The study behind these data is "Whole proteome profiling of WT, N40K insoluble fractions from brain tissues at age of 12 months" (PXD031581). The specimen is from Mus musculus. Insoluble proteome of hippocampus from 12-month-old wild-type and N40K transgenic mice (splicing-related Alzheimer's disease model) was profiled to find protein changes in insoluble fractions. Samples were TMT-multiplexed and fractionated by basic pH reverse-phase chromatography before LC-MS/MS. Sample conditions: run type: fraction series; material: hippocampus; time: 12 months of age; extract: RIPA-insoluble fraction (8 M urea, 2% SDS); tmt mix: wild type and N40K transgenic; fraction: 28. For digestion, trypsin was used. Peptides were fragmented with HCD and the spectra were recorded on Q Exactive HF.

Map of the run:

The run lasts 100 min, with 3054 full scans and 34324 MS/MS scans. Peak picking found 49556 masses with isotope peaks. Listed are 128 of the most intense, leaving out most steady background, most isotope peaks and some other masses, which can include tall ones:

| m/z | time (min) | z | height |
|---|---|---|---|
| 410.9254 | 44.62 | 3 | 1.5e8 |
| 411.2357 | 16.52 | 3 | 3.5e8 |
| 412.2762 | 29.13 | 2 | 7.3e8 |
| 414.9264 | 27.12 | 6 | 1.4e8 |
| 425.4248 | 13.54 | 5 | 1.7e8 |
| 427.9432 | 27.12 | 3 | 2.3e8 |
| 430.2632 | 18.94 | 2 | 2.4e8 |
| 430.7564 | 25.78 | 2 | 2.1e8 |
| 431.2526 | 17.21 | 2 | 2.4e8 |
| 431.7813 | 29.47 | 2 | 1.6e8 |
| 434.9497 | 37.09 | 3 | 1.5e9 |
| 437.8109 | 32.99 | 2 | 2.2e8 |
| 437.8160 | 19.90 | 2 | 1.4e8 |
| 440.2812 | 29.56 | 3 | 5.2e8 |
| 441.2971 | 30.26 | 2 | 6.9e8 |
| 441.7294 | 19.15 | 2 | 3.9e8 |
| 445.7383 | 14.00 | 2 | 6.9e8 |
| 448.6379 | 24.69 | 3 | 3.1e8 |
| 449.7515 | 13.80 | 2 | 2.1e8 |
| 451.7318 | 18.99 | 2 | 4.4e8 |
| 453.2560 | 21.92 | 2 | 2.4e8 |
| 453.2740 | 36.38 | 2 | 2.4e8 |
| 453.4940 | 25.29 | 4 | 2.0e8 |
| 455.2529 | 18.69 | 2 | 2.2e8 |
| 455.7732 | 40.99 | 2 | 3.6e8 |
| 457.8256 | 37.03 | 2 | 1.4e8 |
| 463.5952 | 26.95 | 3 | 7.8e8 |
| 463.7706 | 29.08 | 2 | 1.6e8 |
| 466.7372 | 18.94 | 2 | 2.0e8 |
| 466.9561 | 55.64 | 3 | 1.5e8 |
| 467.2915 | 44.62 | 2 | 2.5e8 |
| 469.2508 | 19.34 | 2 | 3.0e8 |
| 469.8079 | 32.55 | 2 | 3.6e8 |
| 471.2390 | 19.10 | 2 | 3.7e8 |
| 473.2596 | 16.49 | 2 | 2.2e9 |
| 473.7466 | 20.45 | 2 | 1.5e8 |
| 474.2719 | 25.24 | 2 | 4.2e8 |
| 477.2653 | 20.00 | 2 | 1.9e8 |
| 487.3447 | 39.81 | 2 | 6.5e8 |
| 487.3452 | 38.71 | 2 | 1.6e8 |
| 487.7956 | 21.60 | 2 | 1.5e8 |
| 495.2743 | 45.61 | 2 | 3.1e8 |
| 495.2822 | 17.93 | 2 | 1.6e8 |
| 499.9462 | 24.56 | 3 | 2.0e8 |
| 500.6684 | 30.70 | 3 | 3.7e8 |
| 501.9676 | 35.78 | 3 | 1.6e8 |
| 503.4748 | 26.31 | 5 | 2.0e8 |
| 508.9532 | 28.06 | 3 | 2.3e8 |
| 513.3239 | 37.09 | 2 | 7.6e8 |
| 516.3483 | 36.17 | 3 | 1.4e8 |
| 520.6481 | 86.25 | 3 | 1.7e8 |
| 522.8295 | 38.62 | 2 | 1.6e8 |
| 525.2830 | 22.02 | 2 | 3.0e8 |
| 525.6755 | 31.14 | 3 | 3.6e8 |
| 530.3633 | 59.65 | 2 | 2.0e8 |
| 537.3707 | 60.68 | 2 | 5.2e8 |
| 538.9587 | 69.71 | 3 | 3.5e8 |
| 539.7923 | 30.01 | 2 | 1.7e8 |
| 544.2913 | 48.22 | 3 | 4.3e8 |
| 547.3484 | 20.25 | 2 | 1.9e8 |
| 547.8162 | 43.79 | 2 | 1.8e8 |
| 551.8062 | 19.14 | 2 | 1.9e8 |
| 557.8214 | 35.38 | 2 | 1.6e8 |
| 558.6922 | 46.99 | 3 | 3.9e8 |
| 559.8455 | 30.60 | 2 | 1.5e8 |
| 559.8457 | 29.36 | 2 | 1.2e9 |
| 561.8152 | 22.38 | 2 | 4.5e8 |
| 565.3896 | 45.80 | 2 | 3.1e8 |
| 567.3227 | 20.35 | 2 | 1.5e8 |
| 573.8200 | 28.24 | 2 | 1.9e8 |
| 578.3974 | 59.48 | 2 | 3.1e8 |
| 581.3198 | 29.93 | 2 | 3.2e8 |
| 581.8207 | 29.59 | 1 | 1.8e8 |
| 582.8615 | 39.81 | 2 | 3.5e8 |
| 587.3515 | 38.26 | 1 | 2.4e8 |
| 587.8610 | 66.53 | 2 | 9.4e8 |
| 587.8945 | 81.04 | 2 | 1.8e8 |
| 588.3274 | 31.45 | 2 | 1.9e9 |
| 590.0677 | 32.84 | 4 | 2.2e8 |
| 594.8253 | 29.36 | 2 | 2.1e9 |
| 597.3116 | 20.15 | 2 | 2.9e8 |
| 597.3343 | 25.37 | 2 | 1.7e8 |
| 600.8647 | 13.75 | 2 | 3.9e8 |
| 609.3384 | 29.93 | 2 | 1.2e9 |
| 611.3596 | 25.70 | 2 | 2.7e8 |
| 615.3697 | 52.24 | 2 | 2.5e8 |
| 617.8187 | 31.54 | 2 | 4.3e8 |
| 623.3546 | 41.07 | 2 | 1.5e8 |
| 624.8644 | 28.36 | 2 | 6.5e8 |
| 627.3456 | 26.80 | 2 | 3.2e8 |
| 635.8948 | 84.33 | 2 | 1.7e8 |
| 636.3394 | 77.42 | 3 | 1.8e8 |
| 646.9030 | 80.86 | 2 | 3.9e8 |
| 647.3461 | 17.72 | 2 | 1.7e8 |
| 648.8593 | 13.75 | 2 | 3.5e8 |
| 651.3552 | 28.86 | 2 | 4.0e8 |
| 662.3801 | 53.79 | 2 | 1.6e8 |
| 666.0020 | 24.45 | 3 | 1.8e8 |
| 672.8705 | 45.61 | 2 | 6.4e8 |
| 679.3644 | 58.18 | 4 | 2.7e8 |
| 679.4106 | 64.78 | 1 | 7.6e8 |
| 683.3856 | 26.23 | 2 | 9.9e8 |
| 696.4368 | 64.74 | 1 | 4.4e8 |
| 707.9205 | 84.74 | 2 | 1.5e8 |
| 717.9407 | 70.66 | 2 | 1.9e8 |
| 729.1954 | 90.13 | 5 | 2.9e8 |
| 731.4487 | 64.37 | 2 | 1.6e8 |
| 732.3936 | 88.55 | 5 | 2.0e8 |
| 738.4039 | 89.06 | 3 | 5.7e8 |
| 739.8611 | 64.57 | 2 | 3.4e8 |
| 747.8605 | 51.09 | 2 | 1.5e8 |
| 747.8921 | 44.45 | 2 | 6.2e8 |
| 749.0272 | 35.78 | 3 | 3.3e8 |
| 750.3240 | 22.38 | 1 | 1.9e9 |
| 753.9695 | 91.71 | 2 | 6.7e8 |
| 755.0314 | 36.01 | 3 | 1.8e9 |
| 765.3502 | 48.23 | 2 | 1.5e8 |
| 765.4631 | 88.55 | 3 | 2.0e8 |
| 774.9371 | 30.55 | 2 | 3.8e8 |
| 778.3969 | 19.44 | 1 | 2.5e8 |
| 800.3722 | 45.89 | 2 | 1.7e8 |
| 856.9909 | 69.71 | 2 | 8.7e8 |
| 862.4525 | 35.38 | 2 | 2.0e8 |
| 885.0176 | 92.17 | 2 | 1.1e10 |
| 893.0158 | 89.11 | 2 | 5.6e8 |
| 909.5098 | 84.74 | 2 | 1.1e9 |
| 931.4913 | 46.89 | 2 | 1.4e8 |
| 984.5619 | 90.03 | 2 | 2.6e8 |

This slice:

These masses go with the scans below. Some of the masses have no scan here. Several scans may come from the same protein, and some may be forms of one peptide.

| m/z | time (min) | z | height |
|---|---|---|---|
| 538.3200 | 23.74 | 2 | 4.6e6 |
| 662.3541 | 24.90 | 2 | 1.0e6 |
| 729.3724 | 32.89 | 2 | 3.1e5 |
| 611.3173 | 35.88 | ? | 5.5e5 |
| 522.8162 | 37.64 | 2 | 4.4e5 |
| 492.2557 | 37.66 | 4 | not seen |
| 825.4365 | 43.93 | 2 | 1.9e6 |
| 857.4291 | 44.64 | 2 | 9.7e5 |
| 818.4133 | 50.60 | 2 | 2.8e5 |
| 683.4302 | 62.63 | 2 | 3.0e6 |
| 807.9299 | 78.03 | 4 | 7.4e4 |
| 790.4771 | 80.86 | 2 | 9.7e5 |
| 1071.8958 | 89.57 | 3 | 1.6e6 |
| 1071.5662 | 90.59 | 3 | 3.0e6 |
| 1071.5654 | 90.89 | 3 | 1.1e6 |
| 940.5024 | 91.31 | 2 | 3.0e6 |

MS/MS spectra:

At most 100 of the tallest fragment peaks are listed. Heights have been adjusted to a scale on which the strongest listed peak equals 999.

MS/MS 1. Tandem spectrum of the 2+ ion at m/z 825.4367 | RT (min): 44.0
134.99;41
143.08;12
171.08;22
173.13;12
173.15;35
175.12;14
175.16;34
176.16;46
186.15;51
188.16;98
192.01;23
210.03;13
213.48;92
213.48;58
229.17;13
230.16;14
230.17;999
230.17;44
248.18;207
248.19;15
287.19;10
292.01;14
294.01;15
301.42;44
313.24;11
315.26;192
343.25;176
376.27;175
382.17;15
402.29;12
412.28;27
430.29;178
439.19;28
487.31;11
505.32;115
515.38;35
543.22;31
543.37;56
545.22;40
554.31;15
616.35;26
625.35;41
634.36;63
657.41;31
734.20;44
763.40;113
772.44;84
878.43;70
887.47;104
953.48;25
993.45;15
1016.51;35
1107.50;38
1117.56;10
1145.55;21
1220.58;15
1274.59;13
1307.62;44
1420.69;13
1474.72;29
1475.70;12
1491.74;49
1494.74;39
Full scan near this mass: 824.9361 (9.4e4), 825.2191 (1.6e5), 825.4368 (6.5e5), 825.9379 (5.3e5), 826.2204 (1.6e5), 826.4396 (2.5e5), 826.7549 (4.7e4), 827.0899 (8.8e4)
Fragment annotation: 376.27 y1, 505.32 y2, 634.36 y3, 763.40 y4, 878.43 y5, 993.45 y6, 1107.50 y7, 1220.58 y8, 1307.62 y9, 343.25 b1, 430.29 b2, 543.37 b3, 657.41 b4, 772.44 b5, 887.47 b6, 1016.51 b7, 1145.55 b8, 1274.59 b9, 487.31 y2-H2O, 616.35 y3-H2O, 412.28 b2-H2O, 315.26 a1, 402.29 a2, 515.38 a3, 1117.56 a8, 230.17 whole tag
Top hit: [+229.1629]-ISLNDDEEEK[+229.1629]
Match confidence: 99%

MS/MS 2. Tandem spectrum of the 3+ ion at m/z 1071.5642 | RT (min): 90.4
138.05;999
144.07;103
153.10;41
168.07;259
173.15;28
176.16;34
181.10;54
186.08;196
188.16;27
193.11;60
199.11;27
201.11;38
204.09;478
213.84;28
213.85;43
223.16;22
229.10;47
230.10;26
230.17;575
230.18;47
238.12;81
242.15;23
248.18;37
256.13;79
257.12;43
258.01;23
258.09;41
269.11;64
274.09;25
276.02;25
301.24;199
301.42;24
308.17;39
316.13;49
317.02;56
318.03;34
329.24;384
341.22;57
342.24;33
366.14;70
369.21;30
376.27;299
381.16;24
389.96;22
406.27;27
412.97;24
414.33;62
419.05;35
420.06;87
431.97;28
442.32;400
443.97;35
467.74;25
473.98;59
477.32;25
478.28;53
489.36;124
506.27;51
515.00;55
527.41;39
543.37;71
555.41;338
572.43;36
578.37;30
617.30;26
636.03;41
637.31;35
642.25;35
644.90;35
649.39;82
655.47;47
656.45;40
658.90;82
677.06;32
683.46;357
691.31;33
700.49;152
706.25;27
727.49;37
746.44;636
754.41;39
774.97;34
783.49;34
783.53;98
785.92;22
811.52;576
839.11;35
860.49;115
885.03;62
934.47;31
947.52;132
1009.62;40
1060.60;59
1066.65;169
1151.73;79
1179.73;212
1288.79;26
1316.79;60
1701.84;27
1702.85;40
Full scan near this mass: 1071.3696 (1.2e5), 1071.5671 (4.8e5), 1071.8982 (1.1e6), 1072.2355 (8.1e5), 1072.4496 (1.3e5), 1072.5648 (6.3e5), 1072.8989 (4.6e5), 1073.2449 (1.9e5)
Fragment annotation: 376.27 y1, 489.36 y2, 649.39 y3, 746.44 y4, 860.49 y5, 947.52 y6, 1060.60 y7, 329.24 b1, 442.32 b2, 555.41 b3, 683.46 b4, 811.52 b5, 1009.62 b7, 1066.65 b8, 1179.73 b9, 1316.79 b10, 658.90 b10^2, 1701.84 y13-CH4SO, 301.24 a1, 414.33 a2, 527.41 a3, 655.47 a4, 783.53 a5, 1151.73 a9, 1288.79 a10, 181.10 int(PT-H2O), 199.11 int(PT), 201.11 int(MP-CO), 229.10 int(MP), 230.10 int(PC[+57.0215]-CO), 238.12 int(PTG-H2O), 242.15 int(IQ), 256.13 int(PTG), 257.12 int(QQ), 258.09 int(PC[+57.0215]), 269.11 int(HM), 308.17 int(GLH), 316.13 int(PMS), 369.21 int(PTGL), 506.27 int(PTGLH), 637.31 int(PTGLHM), 706.25 int(PMSM[+15.9949]NE), 230.17 whole tag, 1702.85 y13-CH4SO iso1
Top hit: [+229.1629]-VIIQQPTGLHMPMSM[+15.9949]NELSNPC[+57.0215]LK[+229.1629]
Match confidence: 40%
Also possible: [+229.1629]-VIIQQPTGLHMPM[+15.9949]SMNELSNPC[+57.0215]LK[+229.1629], probability 35%; [+229.1629]-VIIQQPTGLHM[+15.9949]PMSMNELSNPC[+57.0215]LK[+229.1629], probability 20%

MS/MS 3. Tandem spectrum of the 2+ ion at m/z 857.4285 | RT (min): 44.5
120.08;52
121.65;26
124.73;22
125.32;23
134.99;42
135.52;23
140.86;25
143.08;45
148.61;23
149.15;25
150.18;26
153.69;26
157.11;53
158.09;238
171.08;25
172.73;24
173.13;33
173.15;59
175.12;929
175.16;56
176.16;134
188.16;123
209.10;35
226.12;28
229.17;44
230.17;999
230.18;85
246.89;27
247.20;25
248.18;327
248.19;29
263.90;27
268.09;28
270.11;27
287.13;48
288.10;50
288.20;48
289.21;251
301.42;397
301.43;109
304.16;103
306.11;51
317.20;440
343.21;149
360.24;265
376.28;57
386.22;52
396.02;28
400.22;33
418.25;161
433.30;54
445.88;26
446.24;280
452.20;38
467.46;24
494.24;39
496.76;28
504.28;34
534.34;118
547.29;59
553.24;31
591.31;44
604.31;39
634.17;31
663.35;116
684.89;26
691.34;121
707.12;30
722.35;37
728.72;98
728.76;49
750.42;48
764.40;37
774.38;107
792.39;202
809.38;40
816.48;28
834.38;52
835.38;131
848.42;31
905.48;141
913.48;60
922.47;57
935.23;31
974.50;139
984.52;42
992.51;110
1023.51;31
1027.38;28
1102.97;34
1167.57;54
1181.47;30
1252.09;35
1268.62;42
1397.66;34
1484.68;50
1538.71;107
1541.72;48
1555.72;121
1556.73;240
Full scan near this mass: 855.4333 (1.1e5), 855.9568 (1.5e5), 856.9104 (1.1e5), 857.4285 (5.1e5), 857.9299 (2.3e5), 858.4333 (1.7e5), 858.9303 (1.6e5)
Fragment annotation: 175.12 y1, 304.16 y2, 504.28 y4, 591.31 y5, 722.35 y6, 809.38 y7, 922.47 y8, 1023.51 y9, 1167.57 y11, 1268.62 y12, 1397.66 y13, 317.20 b1, 446.24 b2, 547.29 b3, 604.31 b4, 691.34 b5, 792.39 b6, 905.48 b7, 992.51 b8, 157.11 y1-H2O, 158.09 y1-NH3, 287.13 y2-NH3, 400.22 y3-NH3, 774.38 b6-H2O, 974.50 b8-H2O, 289.21 a1, 418.25 a2, 663.35 a5, 764.40 a6, 848.42 prec-H2O^2, 288.10 int(SMS-H2O), 306.11 int(SMS), 230.17 whole tag
Top hit: [+229.1629]-SETGSTISMSSLER
Match confidence: 99%

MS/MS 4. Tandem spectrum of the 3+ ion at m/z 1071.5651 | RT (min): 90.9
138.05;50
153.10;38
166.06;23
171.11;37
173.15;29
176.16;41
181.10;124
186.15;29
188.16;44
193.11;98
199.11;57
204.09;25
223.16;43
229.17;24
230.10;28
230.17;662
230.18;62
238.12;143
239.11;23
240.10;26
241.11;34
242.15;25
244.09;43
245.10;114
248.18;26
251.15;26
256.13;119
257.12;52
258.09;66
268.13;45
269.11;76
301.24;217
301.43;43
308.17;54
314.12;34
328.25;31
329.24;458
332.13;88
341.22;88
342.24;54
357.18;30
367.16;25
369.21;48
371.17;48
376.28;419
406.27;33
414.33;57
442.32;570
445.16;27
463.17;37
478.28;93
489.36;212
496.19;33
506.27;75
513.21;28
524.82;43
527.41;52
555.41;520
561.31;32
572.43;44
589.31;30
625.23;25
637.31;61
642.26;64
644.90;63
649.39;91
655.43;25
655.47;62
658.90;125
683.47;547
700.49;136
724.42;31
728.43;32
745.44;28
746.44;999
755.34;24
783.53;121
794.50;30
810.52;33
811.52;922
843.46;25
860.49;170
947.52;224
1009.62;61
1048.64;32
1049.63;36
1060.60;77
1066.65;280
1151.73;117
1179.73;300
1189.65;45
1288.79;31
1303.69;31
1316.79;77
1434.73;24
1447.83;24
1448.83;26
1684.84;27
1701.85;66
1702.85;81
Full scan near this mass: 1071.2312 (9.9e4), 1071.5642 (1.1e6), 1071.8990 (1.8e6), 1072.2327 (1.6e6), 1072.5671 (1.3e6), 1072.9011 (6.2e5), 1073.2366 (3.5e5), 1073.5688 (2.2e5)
Fragment annotation: 376.28 y1, 489.36 y2, 649.39 y3, 746.44 y4, 860.49 y5, 947.52 y6, 1060.60 y7, 1189.65 y8, 1303.69 y9, 1434.73 y10, 329.24 b1, 442.32 b2, 555.41 b3, 683.47 b4, 811.52 b5, 1009.62 b7, 1066.65 b8, 1179.73 b9, 1316.79 b10, 658.90 b10^2, 1447.83 b11, 724.42 b11^2, 728.43 y4-H2O, 843.46 y5-NH3, 1701.85 y13-CH4SO, 794.50 b5-NH3, 1048.64 b8-H2O, 1049.63 b8-NH3, 301.24 a1, 414.33 a2, 527.41 a3, 655.47 a4, 783.53 a5, 1151.73 a9, 1288.79 a10, 171.11 int(GL), 181.10 int(PT-H2O), 199.11 int(PT), 223.16 int(LH-CO), 230.10 int(PC[+57.0215]-CO), 238.12 int(PTG-H2O), 241.11 int(HM-CO), 242.15 int(IQ), 244.09 int(NE), 245.10 int(PM[+15.9949]), 251.15 int(LH), 256.13 int(PTG), 257.12 int(QQ), 258.09 int(PC[+57.0215]), 269.11 int(HM), 308.17 int(GLH), 314.12 int(PM[+15.9949]S-H2O), 332.13 int(PM[+15.9949]S), 357.18 int(NEL), 369.21 int(PTGL), 371.17 int(PC[+57.0215]L), 463.17 int(MPM[+15.9949]S), 506.27 int(PTGLH), 637.31 int(PTGLHM), 230.17 whole tag, 1448.83 b11 iso1, 1702.85 y13-CH4SO iso1
Top hit: [+229.1629]-VIIQQPTGLHMPM[+15.9949]SMNELSNPC[+57.0215]LK[+229.1629]
Match confidence: 90%
Also possible: [+229.1629]-VIIQQPTGLHMPMSM[+15.9949]NELSNPC[+57.0215]LK[+229.1629], probability 10%

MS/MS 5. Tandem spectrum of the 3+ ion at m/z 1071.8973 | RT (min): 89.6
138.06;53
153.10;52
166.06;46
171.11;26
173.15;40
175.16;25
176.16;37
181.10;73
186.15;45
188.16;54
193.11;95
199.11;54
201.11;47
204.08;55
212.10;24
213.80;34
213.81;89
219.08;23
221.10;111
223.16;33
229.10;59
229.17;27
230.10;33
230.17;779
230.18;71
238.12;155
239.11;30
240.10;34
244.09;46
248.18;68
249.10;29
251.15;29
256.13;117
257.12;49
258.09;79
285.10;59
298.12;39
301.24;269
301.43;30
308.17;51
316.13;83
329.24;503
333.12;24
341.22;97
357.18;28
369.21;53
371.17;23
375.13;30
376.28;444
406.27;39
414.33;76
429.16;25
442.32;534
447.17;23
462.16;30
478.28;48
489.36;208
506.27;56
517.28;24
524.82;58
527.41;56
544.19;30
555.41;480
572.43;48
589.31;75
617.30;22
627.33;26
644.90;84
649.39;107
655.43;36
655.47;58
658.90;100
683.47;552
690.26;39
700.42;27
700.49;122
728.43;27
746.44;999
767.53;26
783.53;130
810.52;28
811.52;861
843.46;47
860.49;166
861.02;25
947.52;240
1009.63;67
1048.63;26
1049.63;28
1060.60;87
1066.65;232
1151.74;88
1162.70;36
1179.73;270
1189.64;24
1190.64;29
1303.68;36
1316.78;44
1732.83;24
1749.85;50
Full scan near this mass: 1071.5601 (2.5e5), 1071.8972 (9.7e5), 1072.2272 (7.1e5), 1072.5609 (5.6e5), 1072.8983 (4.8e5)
Fragment annotation: 376.28 y1, 489.36 y2, 649.39 y3, 746.44 y4, 860.49 y5, 947.52 y6, 1060.60 y7, 1189.64 y8, 1303.68 y9, 1749.85 y13, 329.24 b1, 442.32 b2, 555.41 b3, 683.47 b4, 811.52 b5, 1009.63 b7, 1066.65 b8, 1179.73 b9, 1316.78 b10, 658.90 b10^2, 728.43 y4-H2O, 843.46 y5-NH3, 1732.83 y13-NH3, 1048.63 b8-H2O, 1049.63 b8-NH3, 1162.70 b9-NH3, 301.24 a1, 414.33 a2, 527.41 a3, 655.47 a4, 783.53 a5, 1151.74 a9, 171.11 int(GL), 181.10 int(PT-H2O), 199.11 int(PT), 201.11 int(PM-CO), 212.10 int(NP), 219.08 int(MS), 223.16 int(LH-CO), 229.10 int(PM), 230.10 int(PC[+57.0215]-CO), 238.12 int(PTG-H2O), 244.09 int(NE), 251.15 int(LH), 256.13 int(PTG), 257.12 int(QQ), 258.09 int(PC[+57.0215]), 285.10 int(HM[+15.9949]), 298.12 int(PMS-H2O), 308.17 int(GLH), 316.13 int(PMS), 333.12 int(SMN), 357.18 int(NEL), 369.21 int(PTGL), 371.17 int(PC[+57.0215]L), 375.13 int(MNE), 447.17 int(PMSM), 462.16 int(SMNE), 506.27 int(PTGLH), 690.26 int(PMSMNE), 230.17 whole tag, 1190.64 y8 iso1
Top hit: [+229.1629]-VIIQQPTGLHM[+15.9949]PMSMNELSNPC[+57.0215]LK[+229.1629] with an M+1 precursor
Match confidence: 90%

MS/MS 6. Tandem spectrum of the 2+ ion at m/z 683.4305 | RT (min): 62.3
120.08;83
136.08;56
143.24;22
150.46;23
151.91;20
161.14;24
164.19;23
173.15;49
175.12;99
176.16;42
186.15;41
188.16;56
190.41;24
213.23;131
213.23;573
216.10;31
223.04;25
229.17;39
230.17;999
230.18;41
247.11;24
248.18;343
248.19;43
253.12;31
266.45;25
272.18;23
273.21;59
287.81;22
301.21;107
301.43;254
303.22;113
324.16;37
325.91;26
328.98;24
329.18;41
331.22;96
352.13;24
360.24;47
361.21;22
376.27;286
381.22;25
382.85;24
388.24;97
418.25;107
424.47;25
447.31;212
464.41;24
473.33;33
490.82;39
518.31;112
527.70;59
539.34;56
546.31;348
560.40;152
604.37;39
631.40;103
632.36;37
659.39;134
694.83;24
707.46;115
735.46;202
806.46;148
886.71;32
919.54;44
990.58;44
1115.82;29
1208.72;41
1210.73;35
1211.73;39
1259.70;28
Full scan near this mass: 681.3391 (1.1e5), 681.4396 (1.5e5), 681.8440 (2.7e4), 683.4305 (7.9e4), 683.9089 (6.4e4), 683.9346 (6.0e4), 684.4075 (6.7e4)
Fragment annotation: 376.27 y1, 447.31 y2, 560.40 y3, 707.46 y4, 331.22 b1, 418.25 b2, 546.31 b3, 659.39 b4, 806.46 b5, 919.54 b6, 990.58 b7, 303.22 a1, 631.40 a4, 329.18 int(SQI), 120.08 imm. F, 230.17 whole tag
Top hit: [+229.1629]-TSQIFLAK[+229.1629]
Match confidence: 99%

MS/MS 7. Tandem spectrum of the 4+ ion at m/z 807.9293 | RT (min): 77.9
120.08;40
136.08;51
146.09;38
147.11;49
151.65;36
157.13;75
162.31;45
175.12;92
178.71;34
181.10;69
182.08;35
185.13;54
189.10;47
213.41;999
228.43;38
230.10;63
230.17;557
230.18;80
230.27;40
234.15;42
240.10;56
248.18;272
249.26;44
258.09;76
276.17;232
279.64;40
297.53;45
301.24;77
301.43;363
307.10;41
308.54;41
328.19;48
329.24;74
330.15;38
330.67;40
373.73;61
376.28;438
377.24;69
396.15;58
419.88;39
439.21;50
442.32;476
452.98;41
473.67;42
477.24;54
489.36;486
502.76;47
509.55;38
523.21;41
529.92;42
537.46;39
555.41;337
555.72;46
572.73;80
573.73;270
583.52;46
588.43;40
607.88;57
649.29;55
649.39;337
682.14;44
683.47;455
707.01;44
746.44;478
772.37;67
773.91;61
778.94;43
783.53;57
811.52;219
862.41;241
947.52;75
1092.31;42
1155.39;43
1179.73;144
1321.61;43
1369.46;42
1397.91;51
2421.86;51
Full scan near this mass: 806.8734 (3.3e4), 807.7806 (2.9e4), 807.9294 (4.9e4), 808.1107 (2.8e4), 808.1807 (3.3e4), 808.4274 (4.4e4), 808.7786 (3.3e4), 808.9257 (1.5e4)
Fragment annotation: 376.28 y1, 489.36 y2, 649.39 y3, 746.44 y4, 373.73 y4^2, 947.52 y6, 329.24 b1, 442.32 b2, 555.41 b3, 683.47 b4, 811.52 b5, 1179.73 b9, 301.24 a1, 783.53 a5, 439.21 int(GLHM), 230.17 whole tag
Top hit: [+229.1629]-VIIQQPTGLHMPM[+15.9949]SM[+15.9949]NELSNPC[+57.0215]LK[+229.1629]
Match confidence: 35%
Also possible: [+229.1629]-VIIQQPTGLHM[+15.9949]PMSM[+15.9949]NELSNPC[+57.0215]LK[+229.1629], probability 30%; [+229.1629]-VIIQQPTGLHM[+15.9949]PM[+15.9949]SMNELSNPC[+57.0215]LK[+229.1629], probability 25%

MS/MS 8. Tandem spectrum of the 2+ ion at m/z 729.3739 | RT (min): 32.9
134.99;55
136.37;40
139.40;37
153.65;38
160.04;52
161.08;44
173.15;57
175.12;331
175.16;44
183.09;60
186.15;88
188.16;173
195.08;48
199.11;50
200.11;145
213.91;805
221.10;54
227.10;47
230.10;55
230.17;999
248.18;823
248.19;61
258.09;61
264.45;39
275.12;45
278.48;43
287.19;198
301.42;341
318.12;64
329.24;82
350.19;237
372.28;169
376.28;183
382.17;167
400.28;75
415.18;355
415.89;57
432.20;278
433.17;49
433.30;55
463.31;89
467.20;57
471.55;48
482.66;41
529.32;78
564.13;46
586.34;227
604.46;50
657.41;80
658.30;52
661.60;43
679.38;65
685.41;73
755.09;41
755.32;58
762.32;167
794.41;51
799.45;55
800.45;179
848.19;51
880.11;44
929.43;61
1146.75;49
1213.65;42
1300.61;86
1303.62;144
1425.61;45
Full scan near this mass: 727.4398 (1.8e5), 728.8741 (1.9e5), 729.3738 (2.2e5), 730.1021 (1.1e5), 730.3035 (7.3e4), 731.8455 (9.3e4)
Fragment annotation: 175.12 y1, 432.20 y3, 658.30 y5, 287.19 b1, 400.28 b2, 529.32 b3, 586.34 b4, 685.41 b5, 799.45 b6, 318.12 y2-NH3, 415.18 y3-NH3, 755.32 y6-NH3, 372.28 a2, 657.41 a5, 230.17 whole tag, 800.45 b6 iso1
Top hit: [+229.1629]-GIEGVNPEPC[+57.0215]R with an M+1 precursor
Match confidence: 99%

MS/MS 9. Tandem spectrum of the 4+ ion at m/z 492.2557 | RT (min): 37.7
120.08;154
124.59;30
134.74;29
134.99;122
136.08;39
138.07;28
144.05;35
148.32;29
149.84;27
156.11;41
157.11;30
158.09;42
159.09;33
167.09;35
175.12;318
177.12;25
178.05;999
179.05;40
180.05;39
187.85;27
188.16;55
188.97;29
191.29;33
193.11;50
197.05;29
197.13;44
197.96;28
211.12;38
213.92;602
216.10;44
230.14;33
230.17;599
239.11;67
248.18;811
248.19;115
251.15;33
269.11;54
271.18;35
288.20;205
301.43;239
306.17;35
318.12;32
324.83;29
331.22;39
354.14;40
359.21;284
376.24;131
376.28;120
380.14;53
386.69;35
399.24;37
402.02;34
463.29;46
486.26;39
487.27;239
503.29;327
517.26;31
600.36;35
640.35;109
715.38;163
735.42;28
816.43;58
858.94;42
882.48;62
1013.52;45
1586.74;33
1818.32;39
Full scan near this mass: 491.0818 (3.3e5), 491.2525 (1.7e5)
Fragment annotation: 175.12 y1, 288.20 y2, 503.29 y4, 640.35 y5, 882.48 y7, 1013.52 y8, 359.21 b1, 487.27 b2, 600.36 b3, 715.38 b4, 816.43 b5, 157.11 y1-H2O, 158.09 y1-NH3, 271.18 y2-NH3, 399.24 y3-NH3, 486.26 y4-NH3, 735.42 y6-H2O, 331.22 a1, 354.14 int(DTH), 230.17 whole tag
Top hit: [+229.1629]-EQLDTHMELHSQLR
Match confidence: 99%

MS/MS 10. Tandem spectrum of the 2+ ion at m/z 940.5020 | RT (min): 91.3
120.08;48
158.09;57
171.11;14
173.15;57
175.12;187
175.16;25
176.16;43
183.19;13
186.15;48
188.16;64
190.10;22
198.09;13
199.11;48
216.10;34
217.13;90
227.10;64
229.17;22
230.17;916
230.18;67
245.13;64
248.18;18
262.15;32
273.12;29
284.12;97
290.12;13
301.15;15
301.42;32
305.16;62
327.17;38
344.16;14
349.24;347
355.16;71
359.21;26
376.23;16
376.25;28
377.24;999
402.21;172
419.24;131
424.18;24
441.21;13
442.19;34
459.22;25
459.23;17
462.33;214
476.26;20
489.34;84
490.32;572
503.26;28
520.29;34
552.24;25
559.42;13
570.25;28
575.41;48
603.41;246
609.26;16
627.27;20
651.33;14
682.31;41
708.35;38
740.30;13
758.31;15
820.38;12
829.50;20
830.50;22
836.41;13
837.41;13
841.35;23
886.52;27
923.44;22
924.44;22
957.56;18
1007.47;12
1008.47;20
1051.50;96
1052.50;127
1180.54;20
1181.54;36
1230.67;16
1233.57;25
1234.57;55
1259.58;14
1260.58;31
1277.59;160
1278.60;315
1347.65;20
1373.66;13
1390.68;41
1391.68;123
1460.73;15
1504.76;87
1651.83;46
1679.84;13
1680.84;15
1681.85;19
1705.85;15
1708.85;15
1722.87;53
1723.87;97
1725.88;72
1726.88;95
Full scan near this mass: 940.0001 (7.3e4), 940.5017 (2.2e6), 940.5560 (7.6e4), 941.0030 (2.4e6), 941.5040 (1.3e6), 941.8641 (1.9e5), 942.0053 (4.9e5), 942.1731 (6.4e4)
Fragment annotation: 175.12 y1, 419.24 y3, 520.29 y4, 651.33 y5, 708.35 y6, 836.41 y7, 923.44 y8, 1051.50 y10, 1180.54 y11, 1277.59 y12, 1390.68 y13, 377.24 b1, 490.32 b2, 603.41 b3, 829.50 b5, 886.52 b6, 957.56 b7, 158.09 y1-NH3, 305.16 y2-NH3, 402.21 y3-NH3, 503.26 y4-NH3, 1259.58 y12-H2O, 349.24 a1, 462.33 a2, 575.41 a3, 171.11 int(TP-CO), 198.09 int(SQ-H2O), 199.11 int(TP), 216.10 int(SQ), 217.13 int(PF-CO), 227.10 int(PE), 245.13 int(PF), 273.12 int(SQG), 284.12 int(PEG), 290.12 int(GMT), 344.16 int(GASQ), 355.16 int(PEGA), 442.19 int(PEGAS), 570.25 int(PEGASQ), 120.08 imm. F, 230.17 whole tag, 837.41 y7 iso1, 924.44 y8 iso1
Top hit: [+229.1629]-FILPEGASQGMTPFR
Match confidence: 99%

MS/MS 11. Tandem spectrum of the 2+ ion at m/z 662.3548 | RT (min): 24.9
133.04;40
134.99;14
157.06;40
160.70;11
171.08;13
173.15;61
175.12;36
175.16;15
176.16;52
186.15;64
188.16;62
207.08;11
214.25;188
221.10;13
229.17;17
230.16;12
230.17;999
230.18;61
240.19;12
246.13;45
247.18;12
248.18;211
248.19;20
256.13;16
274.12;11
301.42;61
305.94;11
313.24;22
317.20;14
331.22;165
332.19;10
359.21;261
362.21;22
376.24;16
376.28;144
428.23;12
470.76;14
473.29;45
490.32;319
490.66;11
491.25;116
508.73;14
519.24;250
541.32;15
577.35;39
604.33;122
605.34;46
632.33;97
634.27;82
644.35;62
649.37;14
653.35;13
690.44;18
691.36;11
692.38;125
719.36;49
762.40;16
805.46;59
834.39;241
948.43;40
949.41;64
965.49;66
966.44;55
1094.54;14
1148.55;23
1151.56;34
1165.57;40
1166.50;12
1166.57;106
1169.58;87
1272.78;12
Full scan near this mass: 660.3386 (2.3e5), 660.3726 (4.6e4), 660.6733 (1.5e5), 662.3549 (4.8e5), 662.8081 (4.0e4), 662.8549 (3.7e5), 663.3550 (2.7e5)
Fragment annotation: 376.28 y1, 490.32 y2, 605.34 y3, 692.38 y4, 805.46 y5, 965.49 y6, 359.21 b1, 519.24 b2, 632.33 b3, 719.36 b4, 834.39 b5, 948.43 b6, 473.29 y2-NH3, 331.22 a1, 491.25 a2, 604.33 a3, 691.36 a4, 653.35 prec-H2O^2, 246.13 int(C[+57.0215]I-CO), 274.12 int(C[+57.0215]I), 133.04 imm. C(cam), 230.17 whole tag
Top hit: [+229.1629]-EC[+57.0215]ISDNK[+229.1629]
Match confidence: 99%

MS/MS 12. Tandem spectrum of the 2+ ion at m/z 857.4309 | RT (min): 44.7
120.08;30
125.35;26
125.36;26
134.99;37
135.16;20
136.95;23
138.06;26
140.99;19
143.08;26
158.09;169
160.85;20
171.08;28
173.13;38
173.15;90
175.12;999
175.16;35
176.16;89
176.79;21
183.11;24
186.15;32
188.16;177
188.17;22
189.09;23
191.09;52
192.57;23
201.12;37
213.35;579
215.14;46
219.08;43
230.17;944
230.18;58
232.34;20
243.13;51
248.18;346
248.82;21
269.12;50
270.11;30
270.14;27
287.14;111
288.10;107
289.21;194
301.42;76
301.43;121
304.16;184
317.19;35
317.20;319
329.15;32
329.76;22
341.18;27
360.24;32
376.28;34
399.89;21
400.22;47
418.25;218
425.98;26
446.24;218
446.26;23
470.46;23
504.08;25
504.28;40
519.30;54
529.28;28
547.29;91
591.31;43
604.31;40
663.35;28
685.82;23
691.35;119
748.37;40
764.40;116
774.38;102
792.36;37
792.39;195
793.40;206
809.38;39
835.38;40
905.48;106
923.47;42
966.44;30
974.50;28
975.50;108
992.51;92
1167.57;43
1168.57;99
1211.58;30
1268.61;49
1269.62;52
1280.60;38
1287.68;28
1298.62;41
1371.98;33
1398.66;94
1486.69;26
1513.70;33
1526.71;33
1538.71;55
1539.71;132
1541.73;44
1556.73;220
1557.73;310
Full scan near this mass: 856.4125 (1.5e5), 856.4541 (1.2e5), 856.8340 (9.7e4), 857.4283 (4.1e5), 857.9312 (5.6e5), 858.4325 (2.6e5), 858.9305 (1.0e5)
The same precursor as scan 3 and at about the same time. Recurring here: scan 3's b8, y1, y2, y4, y5, y7, y11 and y12.
Fragment annotation: 175.12 y1, 304.16 y2, 504.28 y4, 591.31 y5, 809.38 y7, 1167.57 y11, 1268.61 y12, 317.20 b1, 446.24 b2, 547.29 b3, 604.31 b4, 691.35 b5, 792.39 b6, 905.48 b7, 992.51 b8, 158.09 y1-NH3, 287.14 y2-NH3, 400.22 y3-NH3, 792.36 y7-NH3, 529.28 b3-H2O, 774.38 b6-H2O, 974.50 b8-H2O, 289.21 a1, 418.25 a2, 519.30 a3, 663.35 a5, 764.40 a6, 230.17 whole tag, 1269.62 y12 iso1
Top hit: [+229.1629]-SETGSTISMSSLER
Match confidence: 99%

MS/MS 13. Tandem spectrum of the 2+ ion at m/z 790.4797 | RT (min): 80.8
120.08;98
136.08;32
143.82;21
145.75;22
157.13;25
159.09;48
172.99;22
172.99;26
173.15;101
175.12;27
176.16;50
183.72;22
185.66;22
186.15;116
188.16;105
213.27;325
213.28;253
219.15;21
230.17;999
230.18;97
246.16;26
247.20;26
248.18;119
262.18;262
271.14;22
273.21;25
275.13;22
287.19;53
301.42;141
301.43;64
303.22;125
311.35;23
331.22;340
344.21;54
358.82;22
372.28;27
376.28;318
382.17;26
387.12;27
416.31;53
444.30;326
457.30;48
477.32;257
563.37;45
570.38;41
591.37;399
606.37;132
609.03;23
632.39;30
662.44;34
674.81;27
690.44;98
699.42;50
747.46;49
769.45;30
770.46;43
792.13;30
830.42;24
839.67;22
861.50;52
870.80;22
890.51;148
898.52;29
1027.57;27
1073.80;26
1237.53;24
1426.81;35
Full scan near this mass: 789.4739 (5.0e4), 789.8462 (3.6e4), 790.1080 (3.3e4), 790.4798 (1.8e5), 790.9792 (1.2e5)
Fragment annotation: 376.28 y1, 477.32 y2, 606.37 y3, 890.51 y6, 331.22 b1, 444.30 b2, 591.37 b3, 690.44 b4, 747.46 b5, 861.50 b6, 303.22 a1, 416.31 a2, 563.37 a3, 662.44 a4, 271.14 int(VGN), 120.08 imm. F, 230.17 whole tag
Top hit: [+229.1629]-TLFVGNLETK[+229.1629]
Match confidence: 99%

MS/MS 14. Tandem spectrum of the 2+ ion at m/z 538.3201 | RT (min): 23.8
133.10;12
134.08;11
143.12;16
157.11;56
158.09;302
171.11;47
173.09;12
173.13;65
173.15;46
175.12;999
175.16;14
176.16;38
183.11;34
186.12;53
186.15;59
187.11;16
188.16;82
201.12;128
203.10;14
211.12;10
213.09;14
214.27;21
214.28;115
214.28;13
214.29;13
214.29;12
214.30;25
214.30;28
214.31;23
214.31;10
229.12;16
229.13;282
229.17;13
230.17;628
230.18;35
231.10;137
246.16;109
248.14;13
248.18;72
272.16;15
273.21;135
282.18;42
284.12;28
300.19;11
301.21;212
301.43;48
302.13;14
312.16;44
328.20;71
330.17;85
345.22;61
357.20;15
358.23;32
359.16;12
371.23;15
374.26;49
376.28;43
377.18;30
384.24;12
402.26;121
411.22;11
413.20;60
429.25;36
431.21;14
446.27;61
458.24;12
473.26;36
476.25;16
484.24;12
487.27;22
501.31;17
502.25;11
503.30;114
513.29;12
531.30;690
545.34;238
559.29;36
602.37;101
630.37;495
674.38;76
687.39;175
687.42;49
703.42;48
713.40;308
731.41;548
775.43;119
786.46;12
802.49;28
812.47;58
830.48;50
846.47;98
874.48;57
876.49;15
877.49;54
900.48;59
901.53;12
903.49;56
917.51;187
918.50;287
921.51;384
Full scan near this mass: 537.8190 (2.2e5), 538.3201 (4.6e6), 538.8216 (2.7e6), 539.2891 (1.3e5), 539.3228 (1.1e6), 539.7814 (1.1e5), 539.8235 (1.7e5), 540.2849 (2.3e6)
Fragment annotation: 175.12 y1, 246.16 y2, 345.22 y3, 446.27 y4, 545.34 y5, 674.38 y6, 775.43 y7, 301.21 b1, 402.26 b2, 531.30 b3, 630.37 b4, 731.41 b5, 830.48 b6, 901.53 b7, 157.11 y1-H2O, 158.09 y1-NH3, 229.13 y2-NH3, 328.20 y3-NH3, 429.25 y4-NH3, 384.24 b2-H2O, 513.29 b3-H2O, 713.40 b5-H2O, 812.47 b6-H2O, 273.21 a1, 374.26 a2, 503.30 a3, 602.37 a4, 703.42 a5, 802.49 a6, 143.12 int(VA-CO), 171.11 int(VA), 173.13 int(VT-CO), 183.11 int(VT-H2O), 201.12 int(VT), 203.10 int(TE-CO), 213.09 int(TE-H2O), 229.12 int(EV), 231.10 int(TE), 272.16 int(TVA), 282.18 int(VTV-H2O), 300.19 int(VTV), 312.16 int(TEV-H2O), 330.17 int(TEV), 371.23 int(VTVA), 431.21 int(TEVT), 230.17 whole tag
Top hit: [+229.1629]-ATEVTVAR
Match confidence: 99%

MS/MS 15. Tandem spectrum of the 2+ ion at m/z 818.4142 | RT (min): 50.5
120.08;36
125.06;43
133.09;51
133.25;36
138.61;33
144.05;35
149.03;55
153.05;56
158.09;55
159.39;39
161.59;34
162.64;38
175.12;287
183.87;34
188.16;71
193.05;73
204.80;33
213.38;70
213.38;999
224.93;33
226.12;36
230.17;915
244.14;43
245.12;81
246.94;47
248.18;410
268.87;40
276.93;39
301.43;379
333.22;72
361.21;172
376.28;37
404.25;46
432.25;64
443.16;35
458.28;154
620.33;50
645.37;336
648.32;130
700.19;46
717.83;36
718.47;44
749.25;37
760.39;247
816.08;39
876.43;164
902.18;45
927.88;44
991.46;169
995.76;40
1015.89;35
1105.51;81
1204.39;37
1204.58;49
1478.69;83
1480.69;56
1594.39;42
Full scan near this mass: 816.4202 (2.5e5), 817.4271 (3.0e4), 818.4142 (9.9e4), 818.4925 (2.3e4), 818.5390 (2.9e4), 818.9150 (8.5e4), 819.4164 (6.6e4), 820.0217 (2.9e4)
Fragment annotation: 175.12 y1, 645.37 y6, 760.39 y7, 361.21 b1, 432.25 b2, 648.32 b4, 876.43 b6, 991.46 b7, 1105.51 b8, 1204.58 b9, 158.09 y1-NH3, 244.14 y2-H2O, 245.12 y2-NH3, 333.22 a1, 404.25 a2, 620.33 a4, 230.17 whole tag
Top hit: [+229.1629]-MASELDDNVGLSR
Match confidence: 99%

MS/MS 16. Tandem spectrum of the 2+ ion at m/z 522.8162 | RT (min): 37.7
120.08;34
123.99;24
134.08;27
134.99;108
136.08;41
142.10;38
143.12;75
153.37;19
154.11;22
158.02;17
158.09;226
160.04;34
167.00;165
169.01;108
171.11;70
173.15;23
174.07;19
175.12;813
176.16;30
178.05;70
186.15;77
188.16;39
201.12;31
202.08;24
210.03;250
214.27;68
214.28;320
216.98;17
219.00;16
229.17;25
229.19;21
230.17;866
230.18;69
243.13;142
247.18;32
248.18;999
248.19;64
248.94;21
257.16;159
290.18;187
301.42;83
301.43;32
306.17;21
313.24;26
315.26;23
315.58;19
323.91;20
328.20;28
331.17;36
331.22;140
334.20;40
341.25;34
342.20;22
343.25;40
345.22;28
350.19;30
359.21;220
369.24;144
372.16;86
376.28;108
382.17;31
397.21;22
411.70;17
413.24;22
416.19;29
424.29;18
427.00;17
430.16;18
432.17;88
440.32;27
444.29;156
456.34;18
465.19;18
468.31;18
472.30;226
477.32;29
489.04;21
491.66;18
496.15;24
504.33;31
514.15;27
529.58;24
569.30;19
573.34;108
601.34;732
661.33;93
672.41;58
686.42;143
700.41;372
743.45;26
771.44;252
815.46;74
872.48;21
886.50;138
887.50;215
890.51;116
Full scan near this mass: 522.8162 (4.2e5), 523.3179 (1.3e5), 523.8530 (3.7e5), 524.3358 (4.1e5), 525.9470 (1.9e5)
Fragment annotation: 175.12 y1, 345.22 y3, 444.29 y4, 686.42 y6, 359.21 b1, 472.30 b2, 601.34 b3, 700.41 b4, 771.44 b5, 158.09 y1-NH3, 257.16 y2-NH3, 328.20 y3-NH3, 331.22 a1, 672.41 a4, 743.45 a5, 342.20 int(LEV), 413.24 int(LEVA), 230.17 whole tag
Top hit: [+229.1629]-ELEVAVR
Match confidence: 95%

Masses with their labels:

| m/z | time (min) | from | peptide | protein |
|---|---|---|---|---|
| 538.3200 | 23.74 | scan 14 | [+229.1629]-ATEVTVAR | Macf1 |
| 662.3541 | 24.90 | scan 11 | [+229.1629]-EC[+57.0215]ISDNK[+229.1629] | Macf1 |
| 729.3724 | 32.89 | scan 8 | [+229.1629]-GIEGVNPEPC[+57.0215]R with an M+1 precursor | Macf1 |
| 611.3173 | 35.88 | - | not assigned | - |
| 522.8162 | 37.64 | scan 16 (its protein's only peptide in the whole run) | [+229.1629]-ELEVAVR | Fuca2 (rests on one peptide) |
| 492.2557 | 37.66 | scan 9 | [+229.1629]-EQLDTHMELHSQLR | Macf1 |
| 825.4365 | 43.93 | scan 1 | [+229.1629]-ISLNDDEEEK[+229.1629] | Adgrb3 |
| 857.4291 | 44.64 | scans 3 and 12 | [+229.1629]-SETGSTISMSSLER | Adgrb3 |
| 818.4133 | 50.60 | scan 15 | [+229.1629]-MASELDDNVGLSR | Adgrb3 |
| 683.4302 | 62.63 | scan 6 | [+229.1629]-TSQIFLAK[+229.1629] | Macf1 |
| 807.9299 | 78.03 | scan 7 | [+229.1629]-VIIQQPTGLHMPM[+15.9949]SM[+15.9949]NELSNPC[+57.0215]LK[+229.1629] (site uncertain) | Adgrb3 |
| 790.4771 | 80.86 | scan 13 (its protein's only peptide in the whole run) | [+229.1629]-TLFVGNLETK[+229.1629] | Rbm7 (rests on one peptide) |
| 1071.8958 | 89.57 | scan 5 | [+229.1629]-VIIQQPTGLHM[+15.9949]PMSMNELSNPC[+57.0215]LK[+229.1629] with an M+1 precursor | Adgrb3 |
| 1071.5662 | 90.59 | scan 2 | [+229.1629]-VIIQQPTGLHMPMSM[+15.9949]NELSNPC[+57.0215]LK[+229.1629] (site uncertain) | Adgrb3 |
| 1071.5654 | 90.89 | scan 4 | [+229.1629]-VIIQQPTGLHMPM[+15.9949]SMNELSNPC[+57.0215]LK[+229.1629] (site uncertain) | Adgrb3 |
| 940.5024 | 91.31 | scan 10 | [+229.1629]-FILPEGASQGMTPFR | Macf1 |

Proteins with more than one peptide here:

- Scans 1, 2, 3, 4, 5, 7, 12 and 15: 4 peptides of Adhesion G protein-coupled receptor B3 (Adgrb3, Q80ZF8). These scans cover residues 1219-1228, 1248-1271 and 1388-1414 of its 1522 residues.
- Scans 6, 8, 9, 10, 11 and 14: 6 peptides of Microtubule-actin cross-linking factor 1, isoforms 1/2/3/4 (Macf1, Q9QXZ0). These scans cover residues 1487-1494, 3307-3317, 4523-4530, 5885-5891, 6326-6339 and 7168-7182 of its 7354 residues.